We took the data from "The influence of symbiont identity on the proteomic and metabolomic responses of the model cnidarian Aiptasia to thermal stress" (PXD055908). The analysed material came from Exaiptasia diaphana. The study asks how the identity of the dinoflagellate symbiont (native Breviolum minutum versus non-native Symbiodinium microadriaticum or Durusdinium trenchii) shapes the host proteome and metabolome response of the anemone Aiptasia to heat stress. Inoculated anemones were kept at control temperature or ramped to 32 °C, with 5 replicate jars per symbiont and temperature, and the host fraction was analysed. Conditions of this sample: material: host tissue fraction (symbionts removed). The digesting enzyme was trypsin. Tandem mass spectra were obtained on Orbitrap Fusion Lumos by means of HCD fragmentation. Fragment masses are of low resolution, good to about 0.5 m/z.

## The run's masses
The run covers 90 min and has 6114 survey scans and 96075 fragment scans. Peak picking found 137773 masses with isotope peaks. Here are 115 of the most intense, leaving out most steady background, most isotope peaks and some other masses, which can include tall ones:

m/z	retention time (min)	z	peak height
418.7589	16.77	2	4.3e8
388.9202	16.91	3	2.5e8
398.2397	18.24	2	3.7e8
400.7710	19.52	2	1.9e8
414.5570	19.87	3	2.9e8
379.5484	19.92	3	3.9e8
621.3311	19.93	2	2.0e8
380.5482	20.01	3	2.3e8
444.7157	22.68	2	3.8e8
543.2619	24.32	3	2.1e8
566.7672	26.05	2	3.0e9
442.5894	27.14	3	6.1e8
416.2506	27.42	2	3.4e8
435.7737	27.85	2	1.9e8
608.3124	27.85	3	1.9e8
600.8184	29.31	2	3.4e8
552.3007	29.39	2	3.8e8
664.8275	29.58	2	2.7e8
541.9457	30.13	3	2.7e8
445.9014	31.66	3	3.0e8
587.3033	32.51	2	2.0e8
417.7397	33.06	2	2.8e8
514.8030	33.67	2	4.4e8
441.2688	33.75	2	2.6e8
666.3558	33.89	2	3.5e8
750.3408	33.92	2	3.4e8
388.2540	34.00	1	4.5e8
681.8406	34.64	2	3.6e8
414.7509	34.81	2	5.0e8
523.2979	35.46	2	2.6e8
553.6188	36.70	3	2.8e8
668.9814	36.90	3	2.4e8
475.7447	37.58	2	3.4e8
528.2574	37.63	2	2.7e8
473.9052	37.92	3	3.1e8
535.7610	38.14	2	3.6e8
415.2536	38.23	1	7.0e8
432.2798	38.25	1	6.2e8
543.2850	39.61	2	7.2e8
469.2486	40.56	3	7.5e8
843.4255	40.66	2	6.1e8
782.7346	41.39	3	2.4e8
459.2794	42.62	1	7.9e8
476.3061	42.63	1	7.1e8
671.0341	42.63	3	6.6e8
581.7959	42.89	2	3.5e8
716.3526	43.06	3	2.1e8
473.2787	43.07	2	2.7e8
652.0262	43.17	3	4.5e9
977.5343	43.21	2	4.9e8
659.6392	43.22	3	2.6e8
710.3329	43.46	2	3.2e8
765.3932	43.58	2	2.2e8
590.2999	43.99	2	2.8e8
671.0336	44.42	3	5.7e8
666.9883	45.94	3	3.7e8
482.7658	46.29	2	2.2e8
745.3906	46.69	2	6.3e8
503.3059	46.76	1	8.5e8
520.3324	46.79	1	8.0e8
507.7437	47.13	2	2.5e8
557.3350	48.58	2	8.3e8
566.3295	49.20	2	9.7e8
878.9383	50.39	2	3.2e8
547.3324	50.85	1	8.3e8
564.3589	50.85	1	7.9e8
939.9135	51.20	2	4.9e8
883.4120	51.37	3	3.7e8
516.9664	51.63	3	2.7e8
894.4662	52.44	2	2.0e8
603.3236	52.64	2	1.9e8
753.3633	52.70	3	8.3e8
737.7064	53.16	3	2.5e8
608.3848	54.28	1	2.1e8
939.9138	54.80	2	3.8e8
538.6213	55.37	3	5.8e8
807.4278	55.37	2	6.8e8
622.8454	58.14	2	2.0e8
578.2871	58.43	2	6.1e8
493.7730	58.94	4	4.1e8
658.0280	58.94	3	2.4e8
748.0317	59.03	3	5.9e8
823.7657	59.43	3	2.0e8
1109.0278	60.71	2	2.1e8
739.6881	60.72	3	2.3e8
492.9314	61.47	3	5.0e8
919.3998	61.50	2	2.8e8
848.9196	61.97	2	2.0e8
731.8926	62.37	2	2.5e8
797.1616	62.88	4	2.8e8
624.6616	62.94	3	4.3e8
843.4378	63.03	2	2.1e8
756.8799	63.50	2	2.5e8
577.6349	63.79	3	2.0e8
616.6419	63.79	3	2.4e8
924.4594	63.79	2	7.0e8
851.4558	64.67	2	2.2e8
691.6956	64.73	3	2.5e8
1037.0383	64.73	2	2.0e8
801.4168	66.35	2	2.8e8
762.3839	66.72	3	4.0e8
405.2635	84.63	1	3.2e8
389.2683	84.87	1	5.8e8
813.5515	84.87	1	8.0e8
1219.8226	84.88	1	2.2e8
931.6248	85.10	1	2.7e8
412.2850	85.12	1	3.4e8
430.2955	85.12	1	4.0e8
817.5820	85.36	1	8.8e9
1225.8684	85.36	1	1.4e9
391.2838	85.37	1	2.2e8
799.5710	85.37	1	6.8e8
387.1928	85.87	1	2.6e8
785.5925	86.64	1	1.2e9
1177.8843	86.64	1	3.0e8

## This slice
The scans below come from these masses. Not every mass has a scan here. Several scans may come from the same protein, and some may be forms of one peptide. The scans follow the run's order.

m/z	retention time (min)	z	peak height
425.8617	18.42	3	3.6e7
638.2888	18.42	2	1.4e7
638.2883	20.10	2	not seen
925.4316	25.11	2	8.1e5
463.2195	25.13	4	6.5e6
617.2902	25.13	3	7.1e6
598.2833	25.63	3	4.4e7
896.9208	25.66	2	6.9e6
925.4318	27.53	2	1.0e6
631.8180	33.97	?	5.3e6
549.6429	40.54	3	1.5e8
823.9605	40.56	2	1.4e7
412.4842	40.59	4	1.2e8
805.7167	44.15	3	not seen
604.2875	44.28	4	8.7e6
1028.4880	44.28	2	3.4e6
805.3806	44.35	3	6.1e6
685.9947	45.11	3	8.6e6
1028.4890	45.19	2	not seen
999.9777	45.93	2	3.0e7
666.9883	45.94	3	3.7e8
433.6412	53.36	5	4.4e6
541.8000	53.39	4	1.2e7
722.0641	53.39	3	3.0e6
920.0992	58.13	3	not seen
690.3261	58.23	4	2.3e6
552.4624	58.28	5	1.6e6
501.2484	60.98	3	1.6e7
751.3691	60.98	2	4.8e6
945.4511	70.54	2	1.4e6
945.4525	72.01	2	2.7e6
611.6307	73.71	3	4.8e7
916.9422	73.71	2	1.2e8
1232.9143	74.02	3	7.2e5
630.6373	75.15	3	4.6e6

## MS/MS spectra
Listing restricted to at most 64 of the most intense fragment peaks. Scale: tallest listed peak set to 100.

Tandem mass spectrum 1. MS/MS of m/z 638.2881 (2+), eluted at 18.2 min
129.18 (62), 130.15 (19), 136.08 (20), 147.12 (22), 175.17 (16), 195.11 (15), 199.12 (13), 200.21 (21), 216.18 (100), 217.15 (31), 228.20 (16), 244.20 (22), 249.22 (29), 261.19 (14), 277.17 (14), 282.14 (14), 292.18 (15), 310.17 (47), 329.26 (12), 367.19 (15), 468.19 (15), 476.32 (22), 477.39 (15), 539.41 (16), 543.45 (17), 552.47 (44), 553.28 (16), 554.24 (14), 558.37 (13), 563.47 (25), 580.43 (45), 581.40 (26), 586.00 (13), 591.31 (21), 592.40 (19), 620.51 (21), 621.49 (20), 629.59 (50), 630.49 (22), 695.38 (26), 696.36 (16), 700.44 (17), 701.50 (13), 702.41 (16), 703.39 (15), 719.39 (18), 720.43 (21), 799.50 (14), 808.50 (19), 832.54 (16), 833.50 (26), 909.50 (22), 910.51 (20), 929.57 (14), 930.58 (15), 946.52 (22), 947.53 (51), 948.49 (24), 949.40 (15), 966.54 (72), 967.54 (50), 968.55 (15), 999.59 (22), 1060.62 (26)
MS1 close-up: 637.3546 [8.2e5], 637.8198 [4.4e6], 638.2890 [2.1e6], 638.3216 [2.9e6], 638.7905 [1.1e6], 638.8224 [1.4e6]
Ions assigned:
mz,ion
175.17,y1
580.43,y5
695.38,y6
808.50,y7
909.50,y8
966.54,y9
552.47,y10++
310.17,b3
367.19,b4
468.19,b5
476.32,y4-NH3
292.18,b3-H2O
282.14,a3
629.59,prec-H2O++
967.54,y9 isotope
Plausible peptides:
  DGHGTIDSGNFR (confidence 99%)
Source protein: EF-hand domain-containing protein (A0A913X7K1)

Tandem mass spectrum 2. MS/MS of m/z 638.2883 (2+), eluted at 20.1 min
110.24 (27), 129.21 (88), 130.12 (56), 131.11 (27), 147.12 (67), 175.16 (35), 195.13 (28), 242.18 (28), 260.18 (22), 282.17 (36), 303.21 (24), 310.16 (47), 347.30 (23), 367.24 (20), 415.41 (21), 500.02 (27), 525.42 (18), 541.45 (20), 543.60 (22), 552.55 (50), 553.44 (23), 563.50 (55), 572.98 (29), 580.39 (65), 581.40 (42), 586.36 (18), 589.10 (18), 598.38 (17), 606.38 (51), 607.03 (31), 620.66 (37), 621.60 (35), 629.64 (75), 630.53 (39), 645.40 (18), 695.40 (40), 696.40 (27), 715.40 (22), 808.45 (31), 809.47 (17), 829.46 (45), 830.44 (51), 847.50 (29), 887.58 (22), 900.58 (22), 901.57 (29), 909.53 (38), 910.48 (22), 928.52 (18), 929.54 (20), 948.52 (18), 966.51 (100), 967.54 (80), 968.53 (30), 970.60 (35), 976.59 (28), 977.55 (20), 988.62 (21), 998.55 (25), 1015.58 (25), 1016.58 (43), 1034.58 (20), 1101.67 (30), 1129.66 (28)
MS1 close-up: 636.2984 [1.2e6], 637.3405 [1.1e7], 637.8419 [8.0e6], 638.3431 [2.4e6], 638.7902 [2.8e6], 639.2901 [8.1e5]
Same precursor as scan 1, but 2 min later. The peaks in common include that scan's b4, y1, y5, y6, y7, y8, y9 and y10++.
Ions assigned:
mz,ion
175.16,y1
580.39,y5
695.40,y6
808.45,y7
909.53,y8
966.51,y9
552.55,y10++
310.16,b3
367.24,b4
696.40,b7
1101.67,b11
948.52,y9-H2O
282.17,a3
629.64,prec-H2O++
110.24,imm(H)
809.47,y7 isotope
910.48,y8 isotope
Plausible peptides:
  DGHGTIDSGNFR (confidence 99%)
Source protein: EF-hand domain-containing protein (A0A913X7K1)

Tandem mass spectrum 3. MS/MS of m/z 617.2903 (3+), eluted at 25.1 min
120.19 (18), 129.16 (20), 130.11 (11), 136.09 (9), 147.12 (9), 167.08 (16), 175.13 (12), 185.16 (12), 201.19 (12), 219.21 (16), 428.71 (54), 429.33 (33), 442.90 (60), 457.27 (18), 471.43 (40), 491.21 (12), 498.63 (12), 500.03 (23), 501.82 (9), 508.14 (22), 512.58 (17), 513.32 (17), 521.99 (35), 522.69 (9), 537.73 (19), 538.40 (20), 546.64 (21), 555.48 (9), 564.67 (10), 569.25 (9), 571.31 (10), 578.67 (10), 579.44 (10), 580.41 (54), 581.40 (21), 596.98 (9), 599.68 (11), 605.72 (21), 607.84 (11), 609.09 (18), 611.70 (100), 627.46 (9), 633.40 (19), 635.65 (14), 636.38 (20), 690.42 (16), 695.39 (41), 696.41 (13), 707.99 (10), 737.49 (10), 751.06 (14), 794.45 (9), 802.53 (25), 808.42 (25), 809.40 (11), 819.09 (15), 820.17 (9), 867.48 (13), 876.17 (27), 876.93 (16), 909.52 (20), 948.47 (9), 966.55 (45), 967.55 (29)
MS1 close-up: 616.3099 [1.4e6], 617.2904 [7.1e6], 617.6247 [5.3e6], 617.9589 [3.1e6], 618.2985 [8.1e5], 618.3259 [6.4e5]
Relative to scan 2, the neutral mass is about 574.29 Da heavier. The peaks in common include scan 2's y1, y5, y6, y7, y8 and y9.
Ions assigned:
mz,ion
175.13,y1
580.41,y5
695.39,y6
808.42,y7
909.52,y8
966.55,y9
802.53,y14++
876.17,y15++
633.40,b5
690.42,b6
442.90,b7++
471.43,b8++
521.99,b9++
707.99,b13++
219.21,a2
611.70,prec-H2O+++
120.19,imm(F)
581.40,y5 isotope
696.41,y6 isotope
809.40,y7 isotope
967.55,y9 isotope
Plausible peptides:
  VFDRDGH[+57.0215]GTIDSGNFR (confidence 85%)
  none of these (confidence 15%)
Source protein: EF-hand domain-containing protein (A0A913X7K1)

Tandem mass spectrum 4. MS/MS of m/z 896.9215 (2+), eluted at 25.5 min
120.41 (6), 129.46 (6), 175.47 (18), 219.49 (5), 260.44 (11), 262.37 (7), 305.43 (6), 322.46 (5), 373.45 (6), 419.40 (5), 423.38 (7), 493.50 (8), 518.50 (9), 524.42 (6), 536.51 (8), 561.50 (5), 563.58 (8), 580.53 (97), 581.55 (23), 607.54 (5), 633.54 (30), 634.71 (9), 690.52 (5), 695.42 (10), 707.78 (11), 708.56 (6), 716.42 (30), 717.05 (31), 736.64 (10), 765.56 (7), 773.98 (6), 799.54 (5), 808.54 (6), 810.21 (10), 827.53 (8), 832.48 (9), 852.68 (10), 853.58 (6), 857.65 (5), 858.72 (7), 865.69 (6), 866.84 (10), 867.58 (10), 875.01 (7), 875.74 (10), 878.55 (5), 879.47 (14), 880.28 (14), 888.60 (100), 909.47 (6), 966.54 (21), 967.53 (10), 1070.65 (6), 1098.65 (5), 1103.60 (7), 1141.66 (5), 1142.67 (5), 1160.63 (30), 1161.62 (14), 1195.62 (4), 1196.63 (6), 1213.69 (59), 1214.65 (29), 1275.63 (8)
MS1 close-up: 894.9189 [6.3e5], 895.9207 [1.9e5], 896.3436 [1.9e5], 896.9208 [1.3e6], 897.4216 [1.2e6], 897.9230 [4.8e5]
Compared with scan 3, the neutral mass is about 57.02 Da lighter. Recurring here: scan 3's b5, b6, y5, y6, y7, y8 and y9. Moved by the same mass, divided by the ion's charge: scan 3's y14++ to 773.98.
Ions assigned:
mz,ion
322.46,y2
580.53,y5
695.42,y6
808.54,y7
909.47,y8
966.54,y9
1103.60,y10
1160.63,y11
1275.63,y12
716.42,y13++
773.98,y14++
518.50,b4
633.54,b5
690.52,b6
827.53,b7
1098.65,b10
1213.69,b11
736.64,b14++
810.21,b15++
419.40,y3-NH3
867.58,b8-NH3
1195.62,b11-H2O
1196.63,b11-NH3
799.54,a7
1070.65,a10
493.50,y4 or b9++
581.55,y5 isotope
634.71,b5 isotope
1161.62,y11 isotope
1214.65,b11 isotope
Plausible peptides:
  VFDRDGHGTIDSGNFR (confidence 99%)
Source protein: EF-hand domain-containing protein (A0A913X7K1)

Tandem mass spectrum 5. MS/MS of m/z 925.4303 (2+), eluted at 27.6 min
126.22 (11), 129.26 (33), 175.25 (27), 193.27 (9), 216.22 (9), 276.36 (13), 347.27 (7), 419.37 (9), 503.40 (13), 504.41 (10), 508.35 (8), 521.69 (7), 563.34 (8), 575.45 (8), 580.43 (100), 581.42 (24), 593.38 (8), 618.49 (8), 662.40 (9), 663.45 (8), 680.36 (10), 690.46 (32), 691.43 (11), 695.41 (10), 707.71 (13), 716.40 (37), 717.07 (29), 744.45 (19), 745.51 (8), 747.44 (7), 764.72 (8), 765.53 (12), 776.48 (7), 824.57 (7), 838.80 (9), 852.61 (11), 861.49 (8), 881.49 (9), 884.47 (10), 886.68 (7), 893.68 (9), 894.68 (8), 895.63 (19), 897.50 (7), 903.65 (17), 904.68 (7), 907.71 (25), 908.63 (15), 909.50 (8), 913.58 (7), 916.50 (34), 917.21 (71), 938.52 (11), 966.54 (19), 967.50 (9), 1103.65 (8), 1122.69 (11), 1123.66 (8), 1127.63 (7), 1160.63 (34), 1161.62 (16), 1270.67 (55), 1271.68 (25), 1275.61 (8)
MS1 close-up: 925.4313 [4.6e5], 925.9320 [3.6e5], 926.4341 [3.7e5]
The same neutral mass as scan 3, in a different charge state, but 2 min later. A modification may sit on another residue here, which would move the fragments between the two sites. The peaks in common include scan 3's y1, y5, y6 and y9.
Ions assigned:
mz,ion
175.25,y1
580.43,y5
695.41,y6
966.54,y9
1103.65,y10
1160.63,y11
1275.61,y12
716.40,y13++
419.37,b3
575.45,b4
690.46,b5
747.44,b6
884.47,b7
1270.67,b11
563.34,y5-NH3
129.26,a1
276.36,a2
662.40,a5
913.58,a8
1127.63,a10
916.50,prec-H2O++
581.42,y5 isotope
691.43,b5 isotope
967.50,y9 isotope
1161.62,y11 isotope
1271.68,b11 isotope
Plausible peptides:
  [+57.0215]-VFDRDGHGTIDSGNFR (confidence 65%)
  none of these (confidence 35%)
Source protein: EF-hand domain-containing protein (A0A913X7K1), if the peptide is right

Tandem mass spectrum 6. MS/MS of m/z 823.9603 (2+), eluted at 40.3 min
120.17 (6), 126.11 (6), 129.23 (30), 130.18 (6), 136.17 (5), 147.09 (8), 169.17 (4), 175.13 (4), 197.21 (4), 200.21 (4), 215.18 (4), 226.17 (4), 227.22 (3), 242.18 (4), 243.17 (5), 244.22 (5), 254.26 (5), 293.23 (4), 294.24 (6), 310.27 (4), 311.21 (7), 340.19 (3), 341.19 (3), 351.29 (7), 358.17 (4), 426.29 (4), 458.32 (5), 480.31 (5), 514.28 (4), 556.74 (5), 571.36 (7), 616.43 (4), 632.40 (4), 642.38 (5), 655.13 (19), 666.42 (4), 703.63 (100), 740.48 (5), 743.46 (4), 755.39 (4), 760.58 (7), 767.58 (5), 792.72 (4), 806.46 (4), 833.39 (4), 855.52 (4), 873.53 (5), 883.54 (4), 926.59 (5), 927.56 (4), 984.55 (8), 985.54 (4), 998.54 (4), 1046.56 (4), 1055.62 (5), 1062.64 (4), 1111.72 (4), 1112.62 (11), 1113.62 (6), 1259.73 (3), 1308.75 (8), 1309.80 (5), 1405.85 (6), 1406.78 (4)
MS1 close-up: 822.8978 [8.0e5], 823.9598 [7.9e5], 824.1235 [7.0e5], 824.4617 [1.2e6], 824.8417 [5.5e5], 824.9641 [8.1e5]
Ions assigned:
mz,ion
147.09,y1
294.24,y2
351.29,y3
480.31,y4
740.48,y6
855.52,y7
984.55,y8
1112.62,y9
1308.75,y11
655.13,y11++
1405.85,y12
703.63,y12++
767.58,y13++
242.18,b2
129.23,y1-H2O
311.21,a3
120.17,imm(F)
985.54,y8 isotope
1113.62,y9 isotope
1309.80,y11 isotope
1406.78,y12 isotope
Plausible peptides:
  IKPPVKEDFIEGFK (confidence 99%)
Source protein: EF-hand domain-containing protein (A0A913X7K1)

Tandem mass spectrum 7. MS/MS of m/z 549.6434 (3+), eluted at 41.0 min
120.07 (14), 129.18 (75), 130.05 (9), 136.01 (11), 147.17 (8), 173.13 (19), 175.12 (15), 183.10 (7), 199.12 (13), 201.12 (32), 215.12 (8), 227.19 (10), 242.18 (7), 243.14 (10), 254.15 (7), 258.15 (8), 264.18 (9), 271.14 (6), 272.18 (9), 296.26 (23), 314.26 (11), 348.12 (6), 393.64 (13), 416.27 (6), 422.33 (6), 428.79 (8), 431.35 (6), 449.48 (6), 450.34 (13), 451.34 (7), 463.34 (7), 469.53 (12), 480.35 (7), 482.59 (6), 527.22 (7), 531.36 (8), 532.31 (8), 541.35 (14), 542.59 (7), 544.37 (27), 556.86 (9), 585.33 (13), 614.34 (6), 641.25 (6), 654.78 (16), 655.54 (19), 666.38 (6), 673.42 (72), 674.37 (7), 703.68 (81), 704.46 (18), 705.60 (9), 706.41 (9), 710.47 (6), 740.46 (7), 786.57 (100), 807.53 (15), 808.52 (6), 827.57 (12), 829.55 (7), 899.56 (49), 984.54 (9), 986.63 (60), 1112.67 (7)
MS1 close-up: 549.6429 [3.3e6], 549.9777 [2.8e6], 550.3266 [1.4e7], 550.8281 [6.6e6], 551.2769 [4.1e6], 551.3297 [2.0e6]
The same neutral mass as scan 6, in a different charge state. The peaks in common include that scan's b2, y1, y4, y6, y8, y9, y11++ and y12++.
Ions assigned:
mz,ion
147.17,y1
480.35,y4
740.46,y6
984.54,y8
1112.67,y9
556.86,y9++
654.78,y11++
703.68,y12++
469.53,y12+++
242.18,b2
129.18,y1-H2O
120.07,imm(F)
Plausible peptides:
  IKPPVKEDFIEGFK (confidence 99%)
Source protein: EF-hand domain-containing protein (A0A913X7K1)

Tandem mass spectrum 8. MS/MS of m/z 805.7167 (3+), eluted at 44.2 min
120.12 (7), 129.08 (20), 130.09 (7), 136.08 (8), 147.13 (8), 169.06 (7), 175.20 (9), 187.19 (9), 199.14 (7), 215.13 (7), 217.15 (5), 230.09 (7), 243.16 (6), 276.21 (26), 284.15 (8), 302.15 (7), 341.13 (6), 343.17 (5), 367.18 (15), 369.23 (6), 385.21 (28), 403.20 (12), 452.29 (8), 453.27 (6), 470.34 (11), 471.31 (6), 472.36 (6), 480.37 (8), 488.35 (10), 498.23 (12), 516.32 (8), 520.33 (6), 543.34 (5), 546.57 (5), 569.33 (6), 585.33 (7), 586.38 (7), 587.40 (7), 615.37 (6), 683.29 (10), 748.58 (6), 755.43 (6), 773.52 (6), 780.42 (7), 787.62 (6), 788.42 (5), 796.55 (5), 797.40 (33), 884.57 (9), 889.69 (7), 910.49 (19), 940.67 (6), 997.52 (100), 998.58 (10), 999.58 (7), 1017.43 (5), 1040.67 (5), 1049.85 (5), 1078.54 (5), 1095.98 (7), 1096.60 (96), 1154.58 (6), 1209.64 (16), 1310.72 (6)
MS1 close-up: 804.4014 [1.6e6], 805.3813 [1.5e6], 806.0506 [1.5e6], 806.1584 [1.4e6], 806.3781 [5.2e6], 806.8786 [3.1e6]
Ions assigned:
mz,ion
147.13,y1
755.43,y7
884.57,y8
997.52,y9
1017.43,b9
129.08,y1-H2O
543.34,y5-H2O
998.58,y9 isotope
Plausible peptides:
  GDSRLTEEEADTILEGHEDVAK with an M+1 precursor (confidence 70%)
  none of these (confidence 30%)
Source protein: EF-hand domain-containing protein (A0A913X7K1), if the peptide is right

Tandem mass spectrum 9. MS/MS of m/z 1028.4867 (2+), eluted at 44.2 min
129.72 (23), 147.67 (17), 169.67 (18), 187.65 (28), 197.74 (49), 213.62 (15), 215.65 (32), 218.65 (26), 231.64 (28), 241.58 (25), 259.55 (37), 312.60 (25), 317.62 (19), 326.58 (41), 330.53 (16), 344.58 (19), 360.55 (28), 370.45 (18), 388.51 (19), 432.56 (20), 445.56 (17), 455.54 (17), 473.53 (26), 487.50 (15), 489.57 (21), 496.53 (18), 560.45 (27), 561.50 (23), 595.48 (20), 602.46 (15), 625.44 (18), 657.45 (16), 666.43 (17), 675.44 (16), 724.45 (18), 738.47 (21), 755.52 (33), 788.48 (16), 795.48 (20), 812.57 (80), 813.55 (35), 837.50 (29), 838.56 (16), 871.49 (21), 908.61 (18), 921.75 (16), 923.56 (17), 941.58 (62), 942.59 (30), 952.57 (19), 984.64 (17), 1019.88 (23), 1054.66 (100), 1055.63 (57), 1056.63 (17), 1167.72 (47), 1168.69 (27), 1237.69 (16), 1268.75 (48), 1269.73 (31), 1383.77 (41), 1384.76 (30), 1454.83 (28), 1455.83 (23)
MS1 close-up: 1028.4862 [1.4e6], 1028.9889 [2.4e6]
Ions assigned:
mz,ion
755.52,y6
812.57,y7
941.58,y8
1054.66,y9
1167.72,y10
1268.75,y11
1383.77,y12
1454.83,y13
921.75,y16++
602.46,b5
788.48,b7
738.47,y6-NH3
795.48,y7-NH3
923.56,y8-H2O
871.49,b8-H2O
984.64,b9-H2O
1019.88,prec-H2O++
813.55,y7 isotope
942.59,y8 isotope
1055.63,y9 isotope
1168.69,y10 isotope
1269.73,y11 isotope
1384.76,y12 isotope
1455.83,y13 isotope
Plausible peptides:
  LTEEEADTILEGH[+57.0215]EDVAK (confidence 70%)
  none of these (confidence 30%)
Source protein: EF-hand domain-containing protein (A0A913X7K1), if the peptide is right

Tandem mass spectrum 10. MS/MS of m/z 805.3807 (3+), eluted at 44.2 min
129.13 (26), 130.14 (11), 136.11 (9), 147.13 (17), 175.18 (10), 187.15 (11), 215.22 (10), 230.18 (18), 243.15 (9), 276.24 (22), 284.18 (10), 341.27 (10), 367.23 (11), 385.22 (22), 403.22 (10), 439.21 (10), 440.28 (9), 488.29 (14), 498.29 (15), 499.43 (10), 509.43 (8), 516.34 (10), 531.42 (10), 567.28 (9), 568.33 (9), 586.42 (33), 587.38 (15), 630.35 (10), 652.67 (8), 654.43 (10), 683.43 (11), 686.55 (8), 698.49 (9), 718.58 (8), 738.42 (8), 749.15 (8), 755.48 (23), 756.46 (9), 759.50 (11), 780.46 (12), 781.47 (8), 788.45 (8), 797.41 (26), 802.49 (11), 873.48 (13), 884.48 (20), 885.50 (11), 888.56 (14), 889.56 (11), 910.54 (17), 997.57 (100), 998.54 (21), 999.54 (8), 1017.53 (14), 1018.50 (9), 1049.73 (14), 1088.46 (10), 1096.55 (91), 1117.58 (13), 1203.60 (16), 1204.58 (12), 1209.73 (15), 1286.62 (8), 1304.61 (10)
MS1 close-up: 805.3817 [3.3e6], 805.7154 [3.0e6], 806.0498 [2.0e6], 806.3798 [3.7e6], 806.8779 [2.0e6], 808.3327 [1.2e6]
Ions assigned:
mz,ion
147.13,y1
698.49,y6
755.48,y7
884.48,y8
997.57,y9
630.35,b6
759.50,b7
888.56,b8
1017.53,b9
509.43,b9++
1088.46,b10
1203.60,b11
1304.61,b12
1049.73,b19++
129.13,y1-H2O
738.42,y7-NH3
1286.62,b12-H2O
756.46,y7 isotope
885.50,y8 isotope
998.54,y9 isotope
1018.50,b9 isotope
1204.58,b11 isotope
Plausible peptides:
  GDSRLTEEEADTILEGHEDVAK (confidence 99%)
Source protein: EF-hand domain-containing protein (A0A913X7K1)

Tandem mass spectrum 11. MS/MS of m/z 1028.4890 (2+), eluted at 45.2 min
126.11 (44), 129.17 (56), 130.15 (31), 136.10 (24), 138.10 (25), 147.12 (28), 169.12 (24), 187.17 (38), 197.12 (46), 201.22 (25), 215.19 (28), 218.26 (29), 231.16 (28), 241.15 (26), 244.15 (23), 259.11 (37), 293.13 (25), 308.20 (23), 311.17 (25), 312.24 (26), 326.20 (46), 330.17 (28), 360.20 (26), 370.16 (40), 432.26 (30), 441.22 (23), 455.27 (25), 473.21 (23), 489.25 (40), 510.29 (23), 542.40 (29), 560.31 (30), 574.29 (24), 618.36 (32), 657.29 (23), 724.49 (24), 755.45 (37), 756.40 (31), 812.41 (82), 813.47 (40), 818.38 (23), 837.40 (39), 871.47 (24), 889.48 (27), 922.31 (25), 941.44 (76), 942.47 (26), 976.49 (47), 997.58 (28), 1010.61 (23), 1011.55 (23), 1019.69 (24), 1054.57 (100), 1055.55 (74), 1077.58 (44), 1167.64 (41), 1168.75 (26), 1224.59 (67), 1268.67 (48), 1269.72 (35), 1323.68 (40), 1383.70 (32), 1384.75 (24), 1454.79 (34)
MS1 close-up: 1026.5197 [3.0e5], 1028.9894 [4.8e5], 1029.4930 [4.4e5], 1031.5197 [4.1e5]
Ions assigned:
mz,ion
147.12,y1
218.26,y2
489.25,y4
618.36,y5
755.45,y6
812.41,y7
941.44,y8
1054.57,y9
1167.64,y10
1268.67,y11
1383.70,y12
1454.79,y13
215.19,b2
473.21,b4
889.48,b8
129.17,y1-H2O
201.22,y2-NH3
197.12,b2-H2O
326.20,b3-H2O
455.27,b4-H2O
871.47,b8-H2O
187.17,a2
574.29,a5
1019.69,prec-H2O++
813.47,y7 isotope
942.47,y8 isotope
1055.55,y9 isotope
1168.75,y10 isotope
1269.72,y11 isotope
1384.75,y12 isotope
Plausible peptides:
  LTEEEADTILEGHED[+57.0215]VAK (confidence 30%)
  LTEEEADTILEGHE[+57.0215]DVAK (confidence 25%)
  LTEEEADTILEGH[+57.0215]EDVAK (confidence 15%)
  none of these (confidence 30%)
Source protein: EF-hand domain-containing protein (A0A913X7K1), if the peptide is right

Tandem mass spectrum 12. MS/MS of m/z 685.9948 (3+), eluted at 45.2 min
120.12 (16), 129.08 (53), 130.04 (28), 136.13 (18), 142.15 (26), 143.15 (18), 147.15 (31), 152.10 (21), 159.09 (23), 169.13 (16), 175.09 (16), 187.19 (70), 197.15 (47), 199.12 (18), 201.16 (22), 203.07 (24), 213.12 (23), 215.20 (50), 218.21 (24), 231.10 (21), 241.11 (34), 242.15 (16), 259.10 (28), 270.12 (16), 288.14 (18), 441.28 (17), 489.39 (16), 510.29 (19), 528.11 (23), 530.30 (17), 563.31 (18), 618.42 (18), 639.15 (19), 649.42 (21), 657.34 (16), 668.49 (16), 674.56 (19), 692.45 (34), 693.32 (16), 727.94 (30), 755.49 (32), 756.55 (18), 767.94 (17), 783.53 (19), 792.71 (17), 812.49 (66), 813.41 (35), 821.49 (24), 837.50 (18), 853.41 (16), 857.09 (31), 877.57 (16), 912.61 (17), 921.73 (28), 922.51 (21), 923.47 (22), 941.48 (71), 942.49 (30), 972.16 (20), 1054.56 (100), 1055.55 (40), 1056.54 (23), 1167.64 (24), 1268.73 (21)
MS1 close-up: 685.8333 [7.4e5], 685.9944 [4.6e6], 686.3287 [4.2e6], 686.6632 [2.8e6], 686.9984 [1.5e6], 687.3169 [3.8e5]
Ions assigned:
mz,ion
147.15,y1
218.21,y2
489.39,y4
618.42,y5
755.49,y6
812.49,y7
941.48,y8
1054.56,y9
528.11,y9++
1167.64,y10
1268.73,y11
692.45,y12++
727.94,y13++
792.71,y14++
857.09,y15++
921.73,y16++
972.16,y17++
215.20,b2
129.08,y1-H2O
201.16,y2-NH3
923.47,y8-H2O
783.53,y14-H2O++
912.61,y16-H2O++
197.15,b2-H2O
187.19,a2
756.55,y6 isotope
813.41,y7 isotope
942.49,y8 isotope
1055.55,y9 isotope
Plausible peptides:
  LTEEEADTILEGHED[+57.0215]VAK (confidence 50%)
  LTEEEADTILEGHE[+57.0215]DVAK (confidence 15%)
  LTEEEADTILEGH[+57.0215]EDVAK (confidence 10%)
  none of these (confidence 25%)
Source protein: EF-hand domain-containing protein (A0A913X7K1), if the peptide is right

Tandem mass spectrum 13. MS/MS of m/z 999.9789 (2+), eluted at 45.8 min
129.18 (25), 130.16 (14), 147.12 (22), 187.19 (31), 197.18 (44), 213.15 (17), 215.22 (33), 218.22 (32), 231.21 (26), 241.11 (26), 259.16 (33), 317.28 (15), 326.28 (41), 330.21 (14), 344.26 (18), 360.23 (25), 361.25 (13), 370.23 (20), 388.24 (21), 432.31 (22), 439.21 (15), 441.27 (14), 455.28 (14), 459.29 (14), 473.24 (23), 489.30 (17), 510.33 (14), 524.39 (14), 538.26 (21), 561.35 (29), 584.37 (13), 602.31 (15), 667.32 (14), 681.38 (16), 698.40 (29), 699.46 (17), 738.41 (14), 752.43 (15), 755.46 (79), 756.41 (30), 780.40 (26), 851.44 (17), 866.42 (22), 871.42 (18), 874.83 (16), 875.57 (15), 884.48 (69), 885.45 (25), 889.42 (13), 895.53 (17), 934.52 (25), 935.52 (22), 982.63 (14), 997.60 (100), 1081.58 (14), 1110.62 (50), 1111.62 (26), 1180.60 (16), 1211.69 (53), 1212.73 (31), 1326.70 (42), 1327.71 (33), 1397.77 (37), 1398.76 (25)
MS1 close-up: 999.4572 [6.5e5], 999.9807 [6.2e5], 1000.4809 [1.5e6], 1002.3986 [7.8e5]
Relative to scan 10, this peptide measures about 415.18 Da lighter. The peaks in common include that scan's y1, y6, y7, y8 and y9. Moved by the same mass: scan 10's b6 to 215.22 (b2 here), b7 to 344.26 (b3 here), b8 to 473.24 (b4 here), b9 to 602.31 (b5 here), b12 to 889.42 (b8 here).
Ions assigned:
mz,ion
147.12,y1
218.22,y2
317.28,y3
432.31,y4
561.35,y5
698.40,y6
755.46,y7
884.48,y8
997.60,y9
1110.62,y10
1211.69,y11
1326.70,y12
1397.77,y13
215.22,b2
344.26,b3
473.24,b4
602.31,b5
889.42,b8
129.18,y1-H2O
681.38,y6-NH3
738.41,y7-NH3
866.42,y8-H2O
197.18,b2-H2O
326.28,b3-H2O
455.28,b4-H2O
584.37,b5-H2O
871.42,b8-H2O
187.19,a2
699.46,y6 isotope
756.41,y7 isotope
885.45,y8 isotope
1111.62,y10 isotope
1212.73,y11 isotope
1327.71,y12 isotope
1398.76,y13 isotope
Plausible peptides:
  LTEEEADTILEGHEDVAK (confidence 99%)
Source protein: EF-hand domain-containing protein (A0A913X7K1)

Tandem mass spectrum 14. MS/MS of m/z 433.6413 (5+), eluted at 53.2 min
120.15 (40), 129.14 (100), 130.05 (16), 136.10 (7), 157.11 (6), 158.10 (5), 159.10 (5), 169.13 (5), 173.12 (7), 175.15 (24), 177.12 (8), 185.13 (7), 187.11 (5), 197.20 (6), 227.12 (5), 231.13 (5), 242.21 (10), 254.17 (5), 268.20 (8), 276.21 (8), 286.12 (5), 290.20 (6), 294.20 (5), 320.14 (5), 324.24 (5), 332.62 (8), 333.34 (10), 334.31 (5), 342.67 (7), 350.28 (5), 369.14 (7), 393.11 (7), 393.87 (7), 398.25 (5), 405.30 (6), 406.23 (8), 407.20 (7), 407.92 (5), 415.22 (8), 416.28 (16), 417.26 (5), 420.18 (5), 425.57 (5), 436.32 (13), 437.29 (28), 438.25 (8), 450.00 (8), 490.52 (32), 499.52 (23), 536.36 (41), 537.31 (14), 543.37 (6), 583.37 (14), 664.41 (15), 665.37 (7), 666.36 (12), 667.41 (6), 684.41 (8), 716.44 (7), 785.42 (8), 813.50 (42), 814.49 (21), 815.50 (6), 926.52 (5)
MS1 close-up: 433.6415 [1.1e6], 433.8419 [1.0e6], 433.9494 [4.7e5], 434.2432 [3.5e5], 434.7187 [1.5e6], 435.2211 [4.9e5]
Ions assigned:
mz,ion
175.15,y1
290.20,y2
437.29,y3
536.36,y4
664.41,y5
406.23,y6++
499.52,y8++
242.21,b2
436.32,b4
157.11,y1-H2O
332.62,y5++ or b6++
120.15,imm(F)
438.25,y3 isotope
537.31,y4 isotope
665.37,y5 isotope
Plausible peptides:
  IKPPVKEDFIEGFKVFDR (confidence 99%)
Source protein: EF-hand domain-containing protein (A0A913X7K1)

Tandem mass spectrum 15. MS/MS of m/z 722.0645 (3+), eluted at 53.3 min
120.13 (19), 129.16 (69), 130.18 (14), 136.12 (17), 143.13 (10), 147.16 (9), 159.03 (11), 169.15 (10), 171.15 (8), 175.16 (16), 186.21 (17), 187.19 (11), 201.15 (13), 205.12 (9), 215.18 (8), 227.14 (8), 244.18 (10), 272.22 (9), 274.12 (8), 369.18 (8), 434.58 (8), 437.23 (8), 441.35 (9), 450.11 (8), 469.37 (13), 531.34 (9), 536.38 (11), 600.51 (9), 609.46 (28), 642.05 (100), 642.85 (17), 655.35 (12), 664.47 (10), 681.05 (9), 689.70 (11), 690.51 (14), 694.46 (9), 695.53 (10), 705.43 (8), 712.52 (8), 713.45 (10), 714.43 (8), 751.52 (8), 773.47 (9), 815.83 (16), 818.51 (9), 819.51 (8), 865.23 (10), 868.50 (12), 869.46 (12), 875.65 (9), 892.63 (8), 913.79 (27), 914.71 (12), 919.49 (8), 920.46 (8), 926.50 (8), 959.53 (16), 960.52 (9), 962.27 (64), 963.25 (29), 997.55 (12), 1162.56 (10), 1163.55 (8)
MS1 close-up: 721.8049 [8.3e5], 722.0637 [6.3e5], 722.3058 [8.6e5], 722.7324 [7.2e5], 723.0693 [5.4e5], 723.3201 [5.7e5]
The same neutral mass as scan 14, in a different charge state and at about the same time. Recurring here: that scan's y1, y3, y4 and y5.
Ions assigned:
mz,ion
175.16,y1
437.23,y3
536.38,y4
664.47,y5
868.50,y7
434.58,y7++
997.55,y8
815.83,y13++
865.23,y14++
913.79,y15++
609.46,y15+++
962.27,y16++
642.05,y16+++
272.22,y2-H2O
120.13,imm(F)
Plausible peptides:
  IKPPVKEDFIEGFKVFDR (confidence 99%)
Source protein: EF-hand domain-containing protein (A0A913X7K1)

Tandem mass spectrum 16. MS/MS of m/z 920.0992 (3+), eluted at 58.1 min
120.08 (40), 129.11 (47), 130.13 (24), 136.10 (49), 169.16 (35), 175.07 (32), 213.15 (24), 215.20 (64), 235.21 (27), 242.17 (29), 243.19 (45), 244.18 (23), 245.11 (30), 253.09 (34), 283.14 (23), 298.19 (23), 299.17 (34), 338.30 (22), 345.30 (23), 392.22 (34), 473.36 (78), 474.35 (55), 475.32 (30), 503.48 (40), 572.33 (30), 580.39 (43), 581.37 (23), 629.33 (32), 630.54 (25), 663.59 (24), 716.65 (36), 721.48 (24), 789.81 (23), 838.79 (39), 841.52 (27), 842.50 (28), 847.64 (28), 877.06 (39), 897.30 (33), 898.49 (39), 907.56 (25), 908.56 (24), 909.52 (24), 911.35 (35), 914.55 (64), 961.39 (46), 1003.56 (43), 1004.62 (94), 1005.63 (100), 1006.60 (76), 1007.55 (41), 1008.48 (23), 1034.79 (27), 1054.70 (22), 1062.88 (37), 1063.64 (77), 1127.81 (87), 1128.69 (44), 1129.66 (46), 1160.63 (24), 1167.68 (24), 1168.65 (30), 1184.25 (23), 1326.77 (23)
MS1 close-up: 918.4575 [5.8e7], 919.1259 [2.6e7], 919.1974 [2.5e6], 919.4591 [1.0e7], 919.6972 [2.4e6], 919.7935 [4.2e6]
Against scan 3, the neutral mass is about 908.43 Da heavier. The peaks in common include that scan's y1, y5 and y8.
Ions assigned:
mz,ion
175.07,y1
580.39,y5
909.52,y8
1160.63,y11
716.65,y13++
847.64,y15++
961.39,y17++
1034.79,y18++
1062.88,y19++
1127.81,y20++
1184.25,y21++
789.81,y21+++
245.11,b2
392.22,b3
897.30,y16++ or b15++
120.08,imm(F)
Plausible peptides:
  EDFIEGFKVFDRDGHGTIDSGNFR (confidence 99%)
Source protein: EF-hand domain-containing protein (A0A913X7K1)

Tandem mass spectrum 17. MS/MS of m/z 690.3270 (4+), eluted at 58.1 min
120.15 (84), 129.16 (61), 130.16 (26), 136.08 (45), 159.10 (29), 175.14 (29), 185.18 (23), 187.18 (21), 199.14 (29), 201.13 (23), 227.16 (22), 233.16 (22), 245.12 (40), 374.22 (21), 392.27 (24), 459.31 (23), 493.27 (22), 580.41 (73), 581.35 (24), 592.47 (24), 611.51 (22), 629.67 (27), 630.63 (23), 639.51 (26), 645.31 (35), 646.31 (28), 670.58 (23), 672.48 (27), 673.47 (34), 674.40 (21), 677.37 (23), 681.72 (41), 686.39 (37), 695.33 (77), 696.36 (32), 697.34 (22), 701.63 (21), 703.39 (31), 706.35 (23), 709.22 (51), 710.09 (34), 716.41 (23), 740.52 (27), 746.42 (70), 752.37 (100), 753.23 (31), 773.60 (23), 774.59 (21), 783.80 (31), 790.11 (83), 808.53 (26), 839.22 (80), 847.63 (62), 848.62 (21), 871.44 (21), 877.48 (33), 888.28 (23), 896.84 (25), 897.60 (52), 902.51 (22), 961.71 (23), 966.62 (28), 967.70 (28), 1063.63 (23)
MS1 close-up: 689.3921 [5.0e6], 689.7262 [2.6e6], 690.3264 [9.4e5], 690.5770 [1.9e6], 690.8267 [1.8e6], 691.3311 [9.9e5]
Same neutral mass as scan 16, at another charge and at about the same time. Recurring here: that scan's b2, b3, y1, y5, y13++, y15++ and y21+++.
Ions assigned:
mz,ion
175.14,y1
493.27,y4
580.41,y5
695.33,y6
808.53,y7
716.41,y13++
847.63,y15++
709.22,y19+++
752.37,y20+++
790.11,y21+++
877.48,y23+++
245.12,b2
392.27,b3
677.37,y6-H2O
227.16,b2-H2O
374.22,b3-H2O
896.84,y16++ or b15++
966.62,y9 or b8
120.15,imm(F)
581.35,y5 isotope
696.36,y6 isotope
Plausible peptides:
  EDFIEGFKVFDRDGHGTIDSGNFR (confidence 99%)
Source protein: EF-hand domain-containing protein (A0A913X7K1)

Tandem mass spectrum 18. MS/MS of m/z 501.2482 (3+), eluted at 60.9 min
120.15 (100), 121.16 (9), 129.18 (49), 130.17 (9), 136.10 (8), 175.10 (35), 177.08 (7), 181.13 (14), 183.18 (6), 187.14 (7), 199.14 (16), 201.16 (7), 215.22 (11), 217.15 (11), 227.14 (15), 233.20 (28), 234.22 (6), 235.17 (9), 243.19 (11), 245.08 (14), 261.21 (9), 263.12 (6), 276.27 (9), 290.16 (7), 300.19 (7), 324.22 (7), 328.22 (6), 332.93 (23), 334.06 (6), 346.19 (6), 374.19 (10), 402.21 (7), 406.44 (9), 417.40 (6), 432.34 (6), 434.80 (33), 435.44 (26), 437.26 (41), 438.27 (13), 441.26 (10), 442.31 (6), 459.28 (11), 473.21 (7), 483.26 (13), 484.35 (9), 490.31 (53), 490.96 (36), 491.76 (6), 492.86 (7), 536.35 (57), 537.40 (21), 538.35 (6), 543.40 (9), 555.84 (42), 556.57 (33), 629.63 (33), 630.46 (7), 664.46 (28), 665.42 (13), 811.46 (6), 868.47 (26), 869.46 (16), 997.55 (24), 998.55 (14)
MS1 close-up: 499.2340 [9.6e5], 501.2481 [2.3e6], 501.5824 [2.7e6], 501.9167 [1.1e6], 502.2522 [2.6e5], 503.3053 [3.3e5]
Against scan 14, this peptide measures about 662.45 Da lighter. The peaks in common include that scan's y1, y2, y3, y4, y5 and y6++.
Ions assigned:
mz,ion
175.10,y1
290.16,y2
437.26,y3
536.35,y4
664.46,y5
332.93,y5++
811.46,y6
406.44,y6++
868.47,y7
434.80,y7++
997.55,y8
555.84,y9++
629.63,y10++
245.08,b2
346.19,b6++
490.31,y8-H2O++
227.14,b2-H2O
374.19,b3-H2O
217.15,a2
120.15,imm(F)
438.27,y3 isotope
537.40,y4 isotope
665.42,y5 isotope
869.46,y7 isotope
998.55,y8 isotope
Plausible peptides:
  EDFIEGFKVFDR (confidence 99%)
Source protein: EF-hand domain-containing protein (A0A913X7K1)

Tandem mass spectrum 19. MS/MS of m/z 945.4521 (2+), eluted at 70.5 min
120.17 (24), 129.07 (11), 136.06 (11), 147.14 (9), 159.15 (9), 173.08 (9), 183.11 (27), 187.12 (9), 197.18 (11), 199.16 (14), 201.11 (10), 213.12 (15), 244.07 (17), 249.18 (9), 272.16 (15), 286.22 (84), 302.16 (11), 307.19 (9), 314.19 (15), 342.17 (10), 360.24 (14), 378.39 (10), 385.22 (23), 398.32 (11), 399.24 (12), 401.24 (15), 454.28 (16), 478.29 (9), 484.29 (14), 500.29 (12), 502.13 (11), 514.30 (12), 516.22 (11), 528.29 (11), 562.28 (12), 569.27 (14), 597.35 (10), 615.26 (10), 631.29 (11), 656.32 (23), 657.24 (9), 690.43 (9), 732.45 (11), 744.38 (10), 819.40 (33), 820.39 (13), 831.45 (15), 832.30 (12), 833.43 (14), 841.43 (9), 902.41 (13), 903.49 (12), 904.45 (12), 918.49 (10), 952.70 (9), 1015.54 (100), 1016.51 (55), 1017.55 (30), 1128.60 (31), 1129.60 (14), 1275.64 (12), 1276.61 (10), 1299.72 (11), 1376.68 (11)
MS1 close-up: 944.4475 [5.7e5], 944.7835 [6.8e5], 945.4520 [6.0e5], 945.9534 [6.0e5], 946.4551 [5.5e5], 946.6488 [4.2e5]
Ions assigned:
mz,ion
147.14,y1
307.19,y2
454.28,y3
569.27,y4
656.32,y5
819.40,y6
918.49,y7
1015.54,y8
1128.60,y9
1275.64,y10
1376.68,y11
286.22,b2
385.22,b3
514.30,b4
615.26,b5
129.07,y1-H2O
597.35,b5-H2O
744.38,b6-H2O
120.17,imm(F)
136.06,imm(Y)
657.24,y5 isotope
820.39,y6 isotope
1016.51,y8 isotope
1129.60,y9 isotope
1276.61,y10 isotope
Plausible peptides:
  [+57.0215]-IDVETFLPVYSDFC[+57.0215]K (confidence 70%)
  none of these (confidence 30%)
Source protein: EF-hand domain-containing protein (A0A913X7K1), if the peptide is right

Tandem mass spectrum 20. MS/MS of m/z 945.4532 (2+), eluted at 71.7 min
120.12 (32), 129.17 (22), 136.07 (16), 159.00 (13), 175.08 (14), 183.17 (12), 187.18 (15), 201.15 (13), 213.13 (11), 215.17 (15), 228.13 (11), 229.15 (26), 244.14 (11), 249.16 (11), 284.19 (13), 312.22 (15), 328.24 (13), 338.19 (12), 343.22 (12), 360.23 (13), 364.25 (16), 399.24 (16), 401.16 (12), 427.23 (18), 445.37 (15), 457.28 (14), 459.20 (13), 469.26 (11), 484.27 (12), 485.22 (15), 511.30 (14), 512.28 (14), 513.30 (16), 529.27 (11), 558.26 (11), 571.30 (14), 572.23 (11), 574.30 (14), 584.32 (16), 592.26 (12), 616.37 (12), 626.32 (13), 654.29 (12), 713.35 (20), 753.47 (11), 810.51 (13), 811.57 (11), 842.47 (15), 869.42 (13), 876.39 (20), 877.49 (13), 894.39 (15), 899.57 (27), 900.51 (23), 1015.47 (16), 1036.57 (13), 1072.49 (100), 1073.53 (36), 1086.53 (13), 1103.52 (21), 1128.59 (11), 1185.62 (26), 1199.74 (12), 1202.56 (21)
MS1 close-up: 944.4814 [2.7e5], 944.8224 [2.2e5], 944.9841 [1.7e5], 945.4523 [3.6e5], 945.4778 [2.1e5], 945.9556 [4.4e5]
Ions assigned: none
Plausible peptides: no peptide assigned

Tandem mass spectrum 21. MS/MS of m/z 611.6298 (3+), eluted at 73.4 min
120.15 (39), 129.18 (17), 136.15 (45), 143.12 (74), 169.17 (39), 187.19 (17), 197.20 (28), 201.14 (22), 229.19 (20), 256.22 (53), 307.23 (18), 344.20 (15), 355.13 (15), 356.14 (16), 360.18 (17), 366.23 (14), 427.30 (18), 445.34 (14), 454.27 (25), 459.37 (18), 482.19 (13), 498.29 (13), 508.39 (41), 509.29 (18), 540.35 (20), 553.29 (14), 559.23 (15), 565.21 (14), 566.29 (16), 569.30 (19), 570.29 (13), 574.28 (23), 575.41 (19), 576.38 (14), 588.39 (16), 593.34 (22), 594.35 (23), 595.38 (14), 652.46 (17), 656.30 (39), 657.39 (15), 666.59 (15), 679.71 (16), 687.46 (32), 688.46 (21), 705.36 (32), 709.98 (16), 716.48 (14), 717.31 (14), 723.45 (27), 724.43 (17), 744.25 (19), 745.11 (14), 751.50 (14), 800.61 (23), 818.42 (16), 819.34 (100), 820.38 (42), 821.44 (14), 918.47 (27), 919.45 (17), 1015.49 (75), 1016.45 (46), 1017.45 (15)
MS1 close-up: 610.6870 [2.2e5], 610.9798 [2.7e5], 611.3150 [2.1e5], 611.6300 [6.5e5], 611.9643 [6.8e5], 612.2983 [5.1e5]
Ions assigned:
mz,ion
307.23,y2
454.27,y3
569.30,y4
656.30,y5
819.34,y6
918.47,y7
1015.49,y8
508.39,y8++
229.19,b2
705.36,b6
818.42,b7
129.18,y1-H2O
687.46,b6-H2O
201.14,a2
120.15,imm(F)
136.15,imm(Y)
657.39,y5 isotope
820.38,y6 isotope
919.45,y7 isotope
1016.45,y8 isotope
Plausible peptides:
  IDVETFLPVYSDFC[+57.0215]K (confidence 99%)
Source protein: EF-hand domain-containing protein (A0A913X7K1)

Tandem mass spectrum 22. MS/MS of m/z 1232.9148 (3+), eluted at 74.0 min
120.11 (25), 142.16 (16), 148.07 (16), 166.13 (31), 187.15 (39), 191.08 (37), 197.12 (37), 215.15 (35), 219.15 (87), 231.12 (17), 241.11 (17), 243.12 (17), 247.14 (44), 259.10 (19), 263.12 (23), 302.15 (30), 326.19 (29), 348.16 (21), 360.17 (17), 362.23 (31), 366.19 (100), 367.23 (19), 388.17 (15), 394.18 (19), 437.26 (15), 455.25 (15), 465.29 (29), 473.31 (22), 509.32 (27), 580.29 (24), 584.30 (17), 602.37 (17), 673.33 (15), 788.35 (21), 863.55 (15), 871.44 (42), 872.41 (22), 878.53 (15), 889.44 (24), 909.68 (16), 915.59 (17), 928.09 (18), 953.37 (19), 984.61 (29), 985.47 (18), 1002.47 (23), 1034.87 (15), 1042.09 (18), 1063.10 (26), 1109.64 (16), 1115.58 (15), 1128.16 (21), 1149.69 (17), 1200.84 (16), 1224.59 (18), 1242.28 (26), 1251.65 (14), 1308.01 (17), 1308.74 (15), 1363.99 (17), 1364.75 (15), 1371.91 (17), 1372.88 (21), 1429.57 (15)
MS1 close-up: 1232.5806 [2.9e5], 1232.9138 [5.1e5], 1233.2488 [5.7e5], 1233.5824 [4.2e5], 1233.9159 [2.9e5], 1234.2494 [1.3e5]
Ions assigned:
mz,ion
148.07,y1
219.15,y2
366.19,y3
465.29,y4
953.37,y8
215.15,b2
473.31,b4
602.37,b5
673.33,b6
788.35,b7
889.44,b8
1002.47,b9
1115.58,b10
1063.10,b20++
1308.01,b24++
348.16,y3-H2O
197.12,b2-H2O
326.19,b3-H2O
455.25,b4-H2O
584.30,b5-H2O
871.44,b8-H2O
1242.28,b23-H2O++
187.15,a2
120.11,imm(F)
367.23,y3 isotope
872.41,b8-H2O isotope
Plausible peptides:
  LTEEEADTILEGHEDVAKGSVNYNQLIDFVM[+15.9949]AE with an M+1 precursor (confidence 85%)
  none of these (confidence 15%)
Source protein: EF-hand domain-containing protein (A0A913X7K1)

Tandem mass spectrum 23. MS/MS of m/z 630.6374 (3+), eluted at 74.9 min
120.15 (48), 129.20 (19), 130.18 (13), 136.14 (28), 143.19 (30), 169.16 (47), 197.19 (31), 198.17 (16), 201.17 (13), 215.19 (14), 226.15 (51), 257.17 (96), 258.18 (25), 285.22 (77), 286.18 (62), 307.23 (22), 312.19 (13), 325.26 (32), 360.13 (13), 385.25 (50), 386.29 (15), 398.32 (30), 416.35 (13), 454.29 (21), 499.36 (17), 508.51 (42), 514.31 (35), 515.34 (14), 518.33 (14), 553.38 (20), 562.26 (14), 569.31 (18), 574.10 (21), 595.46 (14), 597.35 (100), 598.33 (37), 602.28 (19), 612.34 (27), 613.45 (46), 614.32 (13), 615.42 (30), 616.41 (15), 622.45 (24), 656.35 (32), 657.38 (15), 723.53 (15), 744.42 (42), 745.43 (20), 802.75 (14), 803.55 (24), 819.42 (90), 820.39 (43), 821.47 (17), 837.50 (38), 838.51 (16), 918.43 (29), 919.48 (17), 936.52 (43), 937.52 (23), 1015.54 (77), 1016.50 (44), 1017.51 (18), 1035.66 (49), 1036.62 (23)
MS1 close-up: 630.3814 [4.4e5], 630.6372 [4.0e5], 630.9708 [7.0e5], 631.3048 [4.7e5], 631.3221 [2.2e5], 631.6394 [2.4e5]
Against scan 21, the neutral mass is about 57.02 Da heavier. Recurring here: scan 21's y2, y3, y4, y5, y6, y7, y8 and y8++.
Ions assigned:
mz,ion
307.23,y2
454.29,y3
569.31,y4
285.22,y4++
656.35,y5
819.42,y6
918.43,y7
1015.54,y8
508.51,y8++
385.25,b3
514.31,b4
615.42,b5
129.20,y1-H2O
499.36,y8-H2O++
597.35,b5-H2O
143.19,a1
744.42,b6-H2O or y12-H2O++
120.15,imm(F)
136.14,imm(Y)
386.29,b3 isotope
515.34,b4 isotope
598.33,b5-H2O isotope
616.41,b5 isotope
657.38,y5 isotope
820.39,y6 isotope
919.48,y7 isotope
1016.50,y8 isotope
Plausible peptides:
  [+57.0215]-IDVETFLPVYSDFC[+57.0215]K (confidence 70%)
  none of these (confidence 30%)
Source protein: EF-hand domain-containing protein (A0A913X7K1), if the peptide is right

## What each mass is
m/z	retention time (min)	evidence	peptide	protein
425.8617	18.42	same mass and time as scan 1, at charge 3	DGHGTIDSGNFR	EF-hand domain-containing protein (A0A913X7K1)
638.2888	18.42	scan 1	DGHGTIDSGNFR	EF-hand domain-containing protein (A0A913X7K1)
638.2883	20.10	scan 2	DGHGTIDSGNFR	EF-hand domain-containing protein (A0A913X7K1)
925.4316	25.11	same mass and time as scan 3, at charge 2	VFDRDGH[+57.0215]GTIDSGNFR	EF-hand domain-containing protein (A0A913X7K1)
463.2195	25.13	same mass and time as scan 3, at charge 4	VFDRDGH[+57.0215]GTIDSGNFR	EF-hand domain-containing protein (A0A913X7K1)
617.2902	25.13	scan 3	VFDRDGH[+57.0215]GTIDSGNFR	EF-hand domain-containing protein (A0A913X7K1)
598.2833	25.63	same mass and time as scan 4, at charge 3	VFDRDGHGTIDSGNFR	EF-hand domain-containing protein (A0A913X7K1)
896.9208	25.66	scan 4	VFDRDGHGTIDSGNFR	EF-hand domain-containing protein (A0A913X7K1)
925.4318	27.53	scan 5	[+57.0215]-VFDRDGHGTIDSGNFR (uncertain)	EF-hand domain-containing protein (A0A913X7K1), if the peptide is right
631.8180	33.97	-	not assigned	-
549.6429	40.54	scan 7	IKPPVKEDFIEGFK	EF-hand domain-containing protein (A0A913X7K1)
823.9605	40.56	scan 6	IKPPVKEDFIEGFK	EF-hand domain-containing protein (A0A913X7K1)
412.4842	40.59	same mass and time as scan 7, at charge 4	IKPPVKEDFIEGFK	EF-hand domain-containing protein (A0A913X7K1)
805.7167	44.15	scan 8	GDSRLTEEEADTILEGHEDVAK with an M+1 precursor (uncertain)	EF-hand domain-containing protein (A0A913X7K1), if the peptide is right
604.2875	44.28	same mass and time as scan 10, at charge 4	GDSRLTEEEADTILEGHEDVAK	EF-hand domain-containing protein (A0A913X7K1)
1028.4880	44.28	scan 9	LTEEEADTILEGH[+57.0215]EDVAK (uncertain)	EF-hand domain-containing protein (A0A913X7K1), if the peptide is right
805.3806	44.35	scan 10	GDSRLTEEEADTILEGHEDVAK	EF-hand domain-containing protein (A0A913X7K1)
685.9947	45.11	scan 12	LTEEEADTILEGHED[+57.0215]VAK (only a guess)	EF-hand domain-containing protein (A0A913X7K1), if the peptide is right
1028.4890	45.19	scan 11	LTEEEADTILEGHED[+57.0215]VAK (only a guess)	EF-hand domain-containing protein (A0A913X7K1), if the peptide is right
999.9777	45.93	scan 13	LTEEEADTILEGHEDVAK	EF-hand domain-containing protein (A0A913X7K1)
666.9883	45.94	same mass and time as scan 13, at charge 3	LTEEEADTILEGHEDVAK	EF-hand domain-containing protein (A0A913X7K1)
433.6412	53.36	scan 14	IKPPVKEDFIEGFKVFDR	EF-hand domain-containing protein (A0A913X7K1)
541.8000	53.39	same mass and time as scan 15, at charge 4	IKPPVKEDFIEGFKVFDR	EF-hand domain-containing protein (A0A913X7K1)
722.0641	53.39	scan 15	IKPPVKEDFIEGFKVFDR	EF-hand domain-containing protein (A0A913X7K1)
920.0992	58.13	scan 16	EDFIEGFKVFDRDGHGTIDSGNFR	EF-hand domain-containing protein (A0A913X7K1)
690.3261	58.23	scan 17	EDFIEGFKVFDRDGHGTIDSGNFR	EF-hand domain-containing protein (A0A913X7K1)
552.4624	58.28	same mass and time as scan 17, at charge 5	EDFIEGFKVFDRDGHGTIDSGNFR	EF-hand domain-containing protein (A0A913X7K1)
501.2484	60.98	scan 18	EDFIEGFKVFDR	EF-hand domain-containing protein (A0A913X7K1)
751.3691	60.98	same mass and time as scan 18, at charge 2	EDFIEGFKVFDR	EF-hand domain-containing protein (A0A913X7K1)
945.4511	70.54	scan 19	[+57.0215]-IDVETFLPVYSDFC[+57.0215]K (uncertain)	EF-hand domain-containing protein (A0A913X7K1), if the peptide is right
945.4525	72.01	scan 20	not assigned	-
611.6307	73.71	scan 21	IDVETFLPVYSDFC[+57.0215]K	EF-hand domain-containing protein (A0A913X7K1)
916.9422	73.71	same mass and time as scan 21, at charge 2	IDVETFLPVYSDFC[+57.0215]K	EF-hand domain-containing protein (A0A913X7K1)
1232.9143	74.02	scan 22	LTEEEADTILEGHEDVAKGSVNYNQLIDFVM[+15.9949]AE with an M+1 precursor	EF-hand domain-containing protein (A0A913X7K1)
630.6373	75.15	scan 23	[+57.0215]-IDVETFLPVYSDFC[+57.0215]K (uncertain)	EF-hand domain-containing protein (A0A913X7K1), if the peptide is right

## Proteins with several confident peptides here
- Scans 1, 2, 3, 4, 6, 7, 10, 13, 14, 15, 16, 17, 18, 21 and 22: 10 peptides of EF-hand domain-containing protein (A0A913X7K1). These scans cover residues 61-105 and 112-148 of its 148 residues. Scans 5, 8, 9, 11, 12, 19 and 23 may belong here too.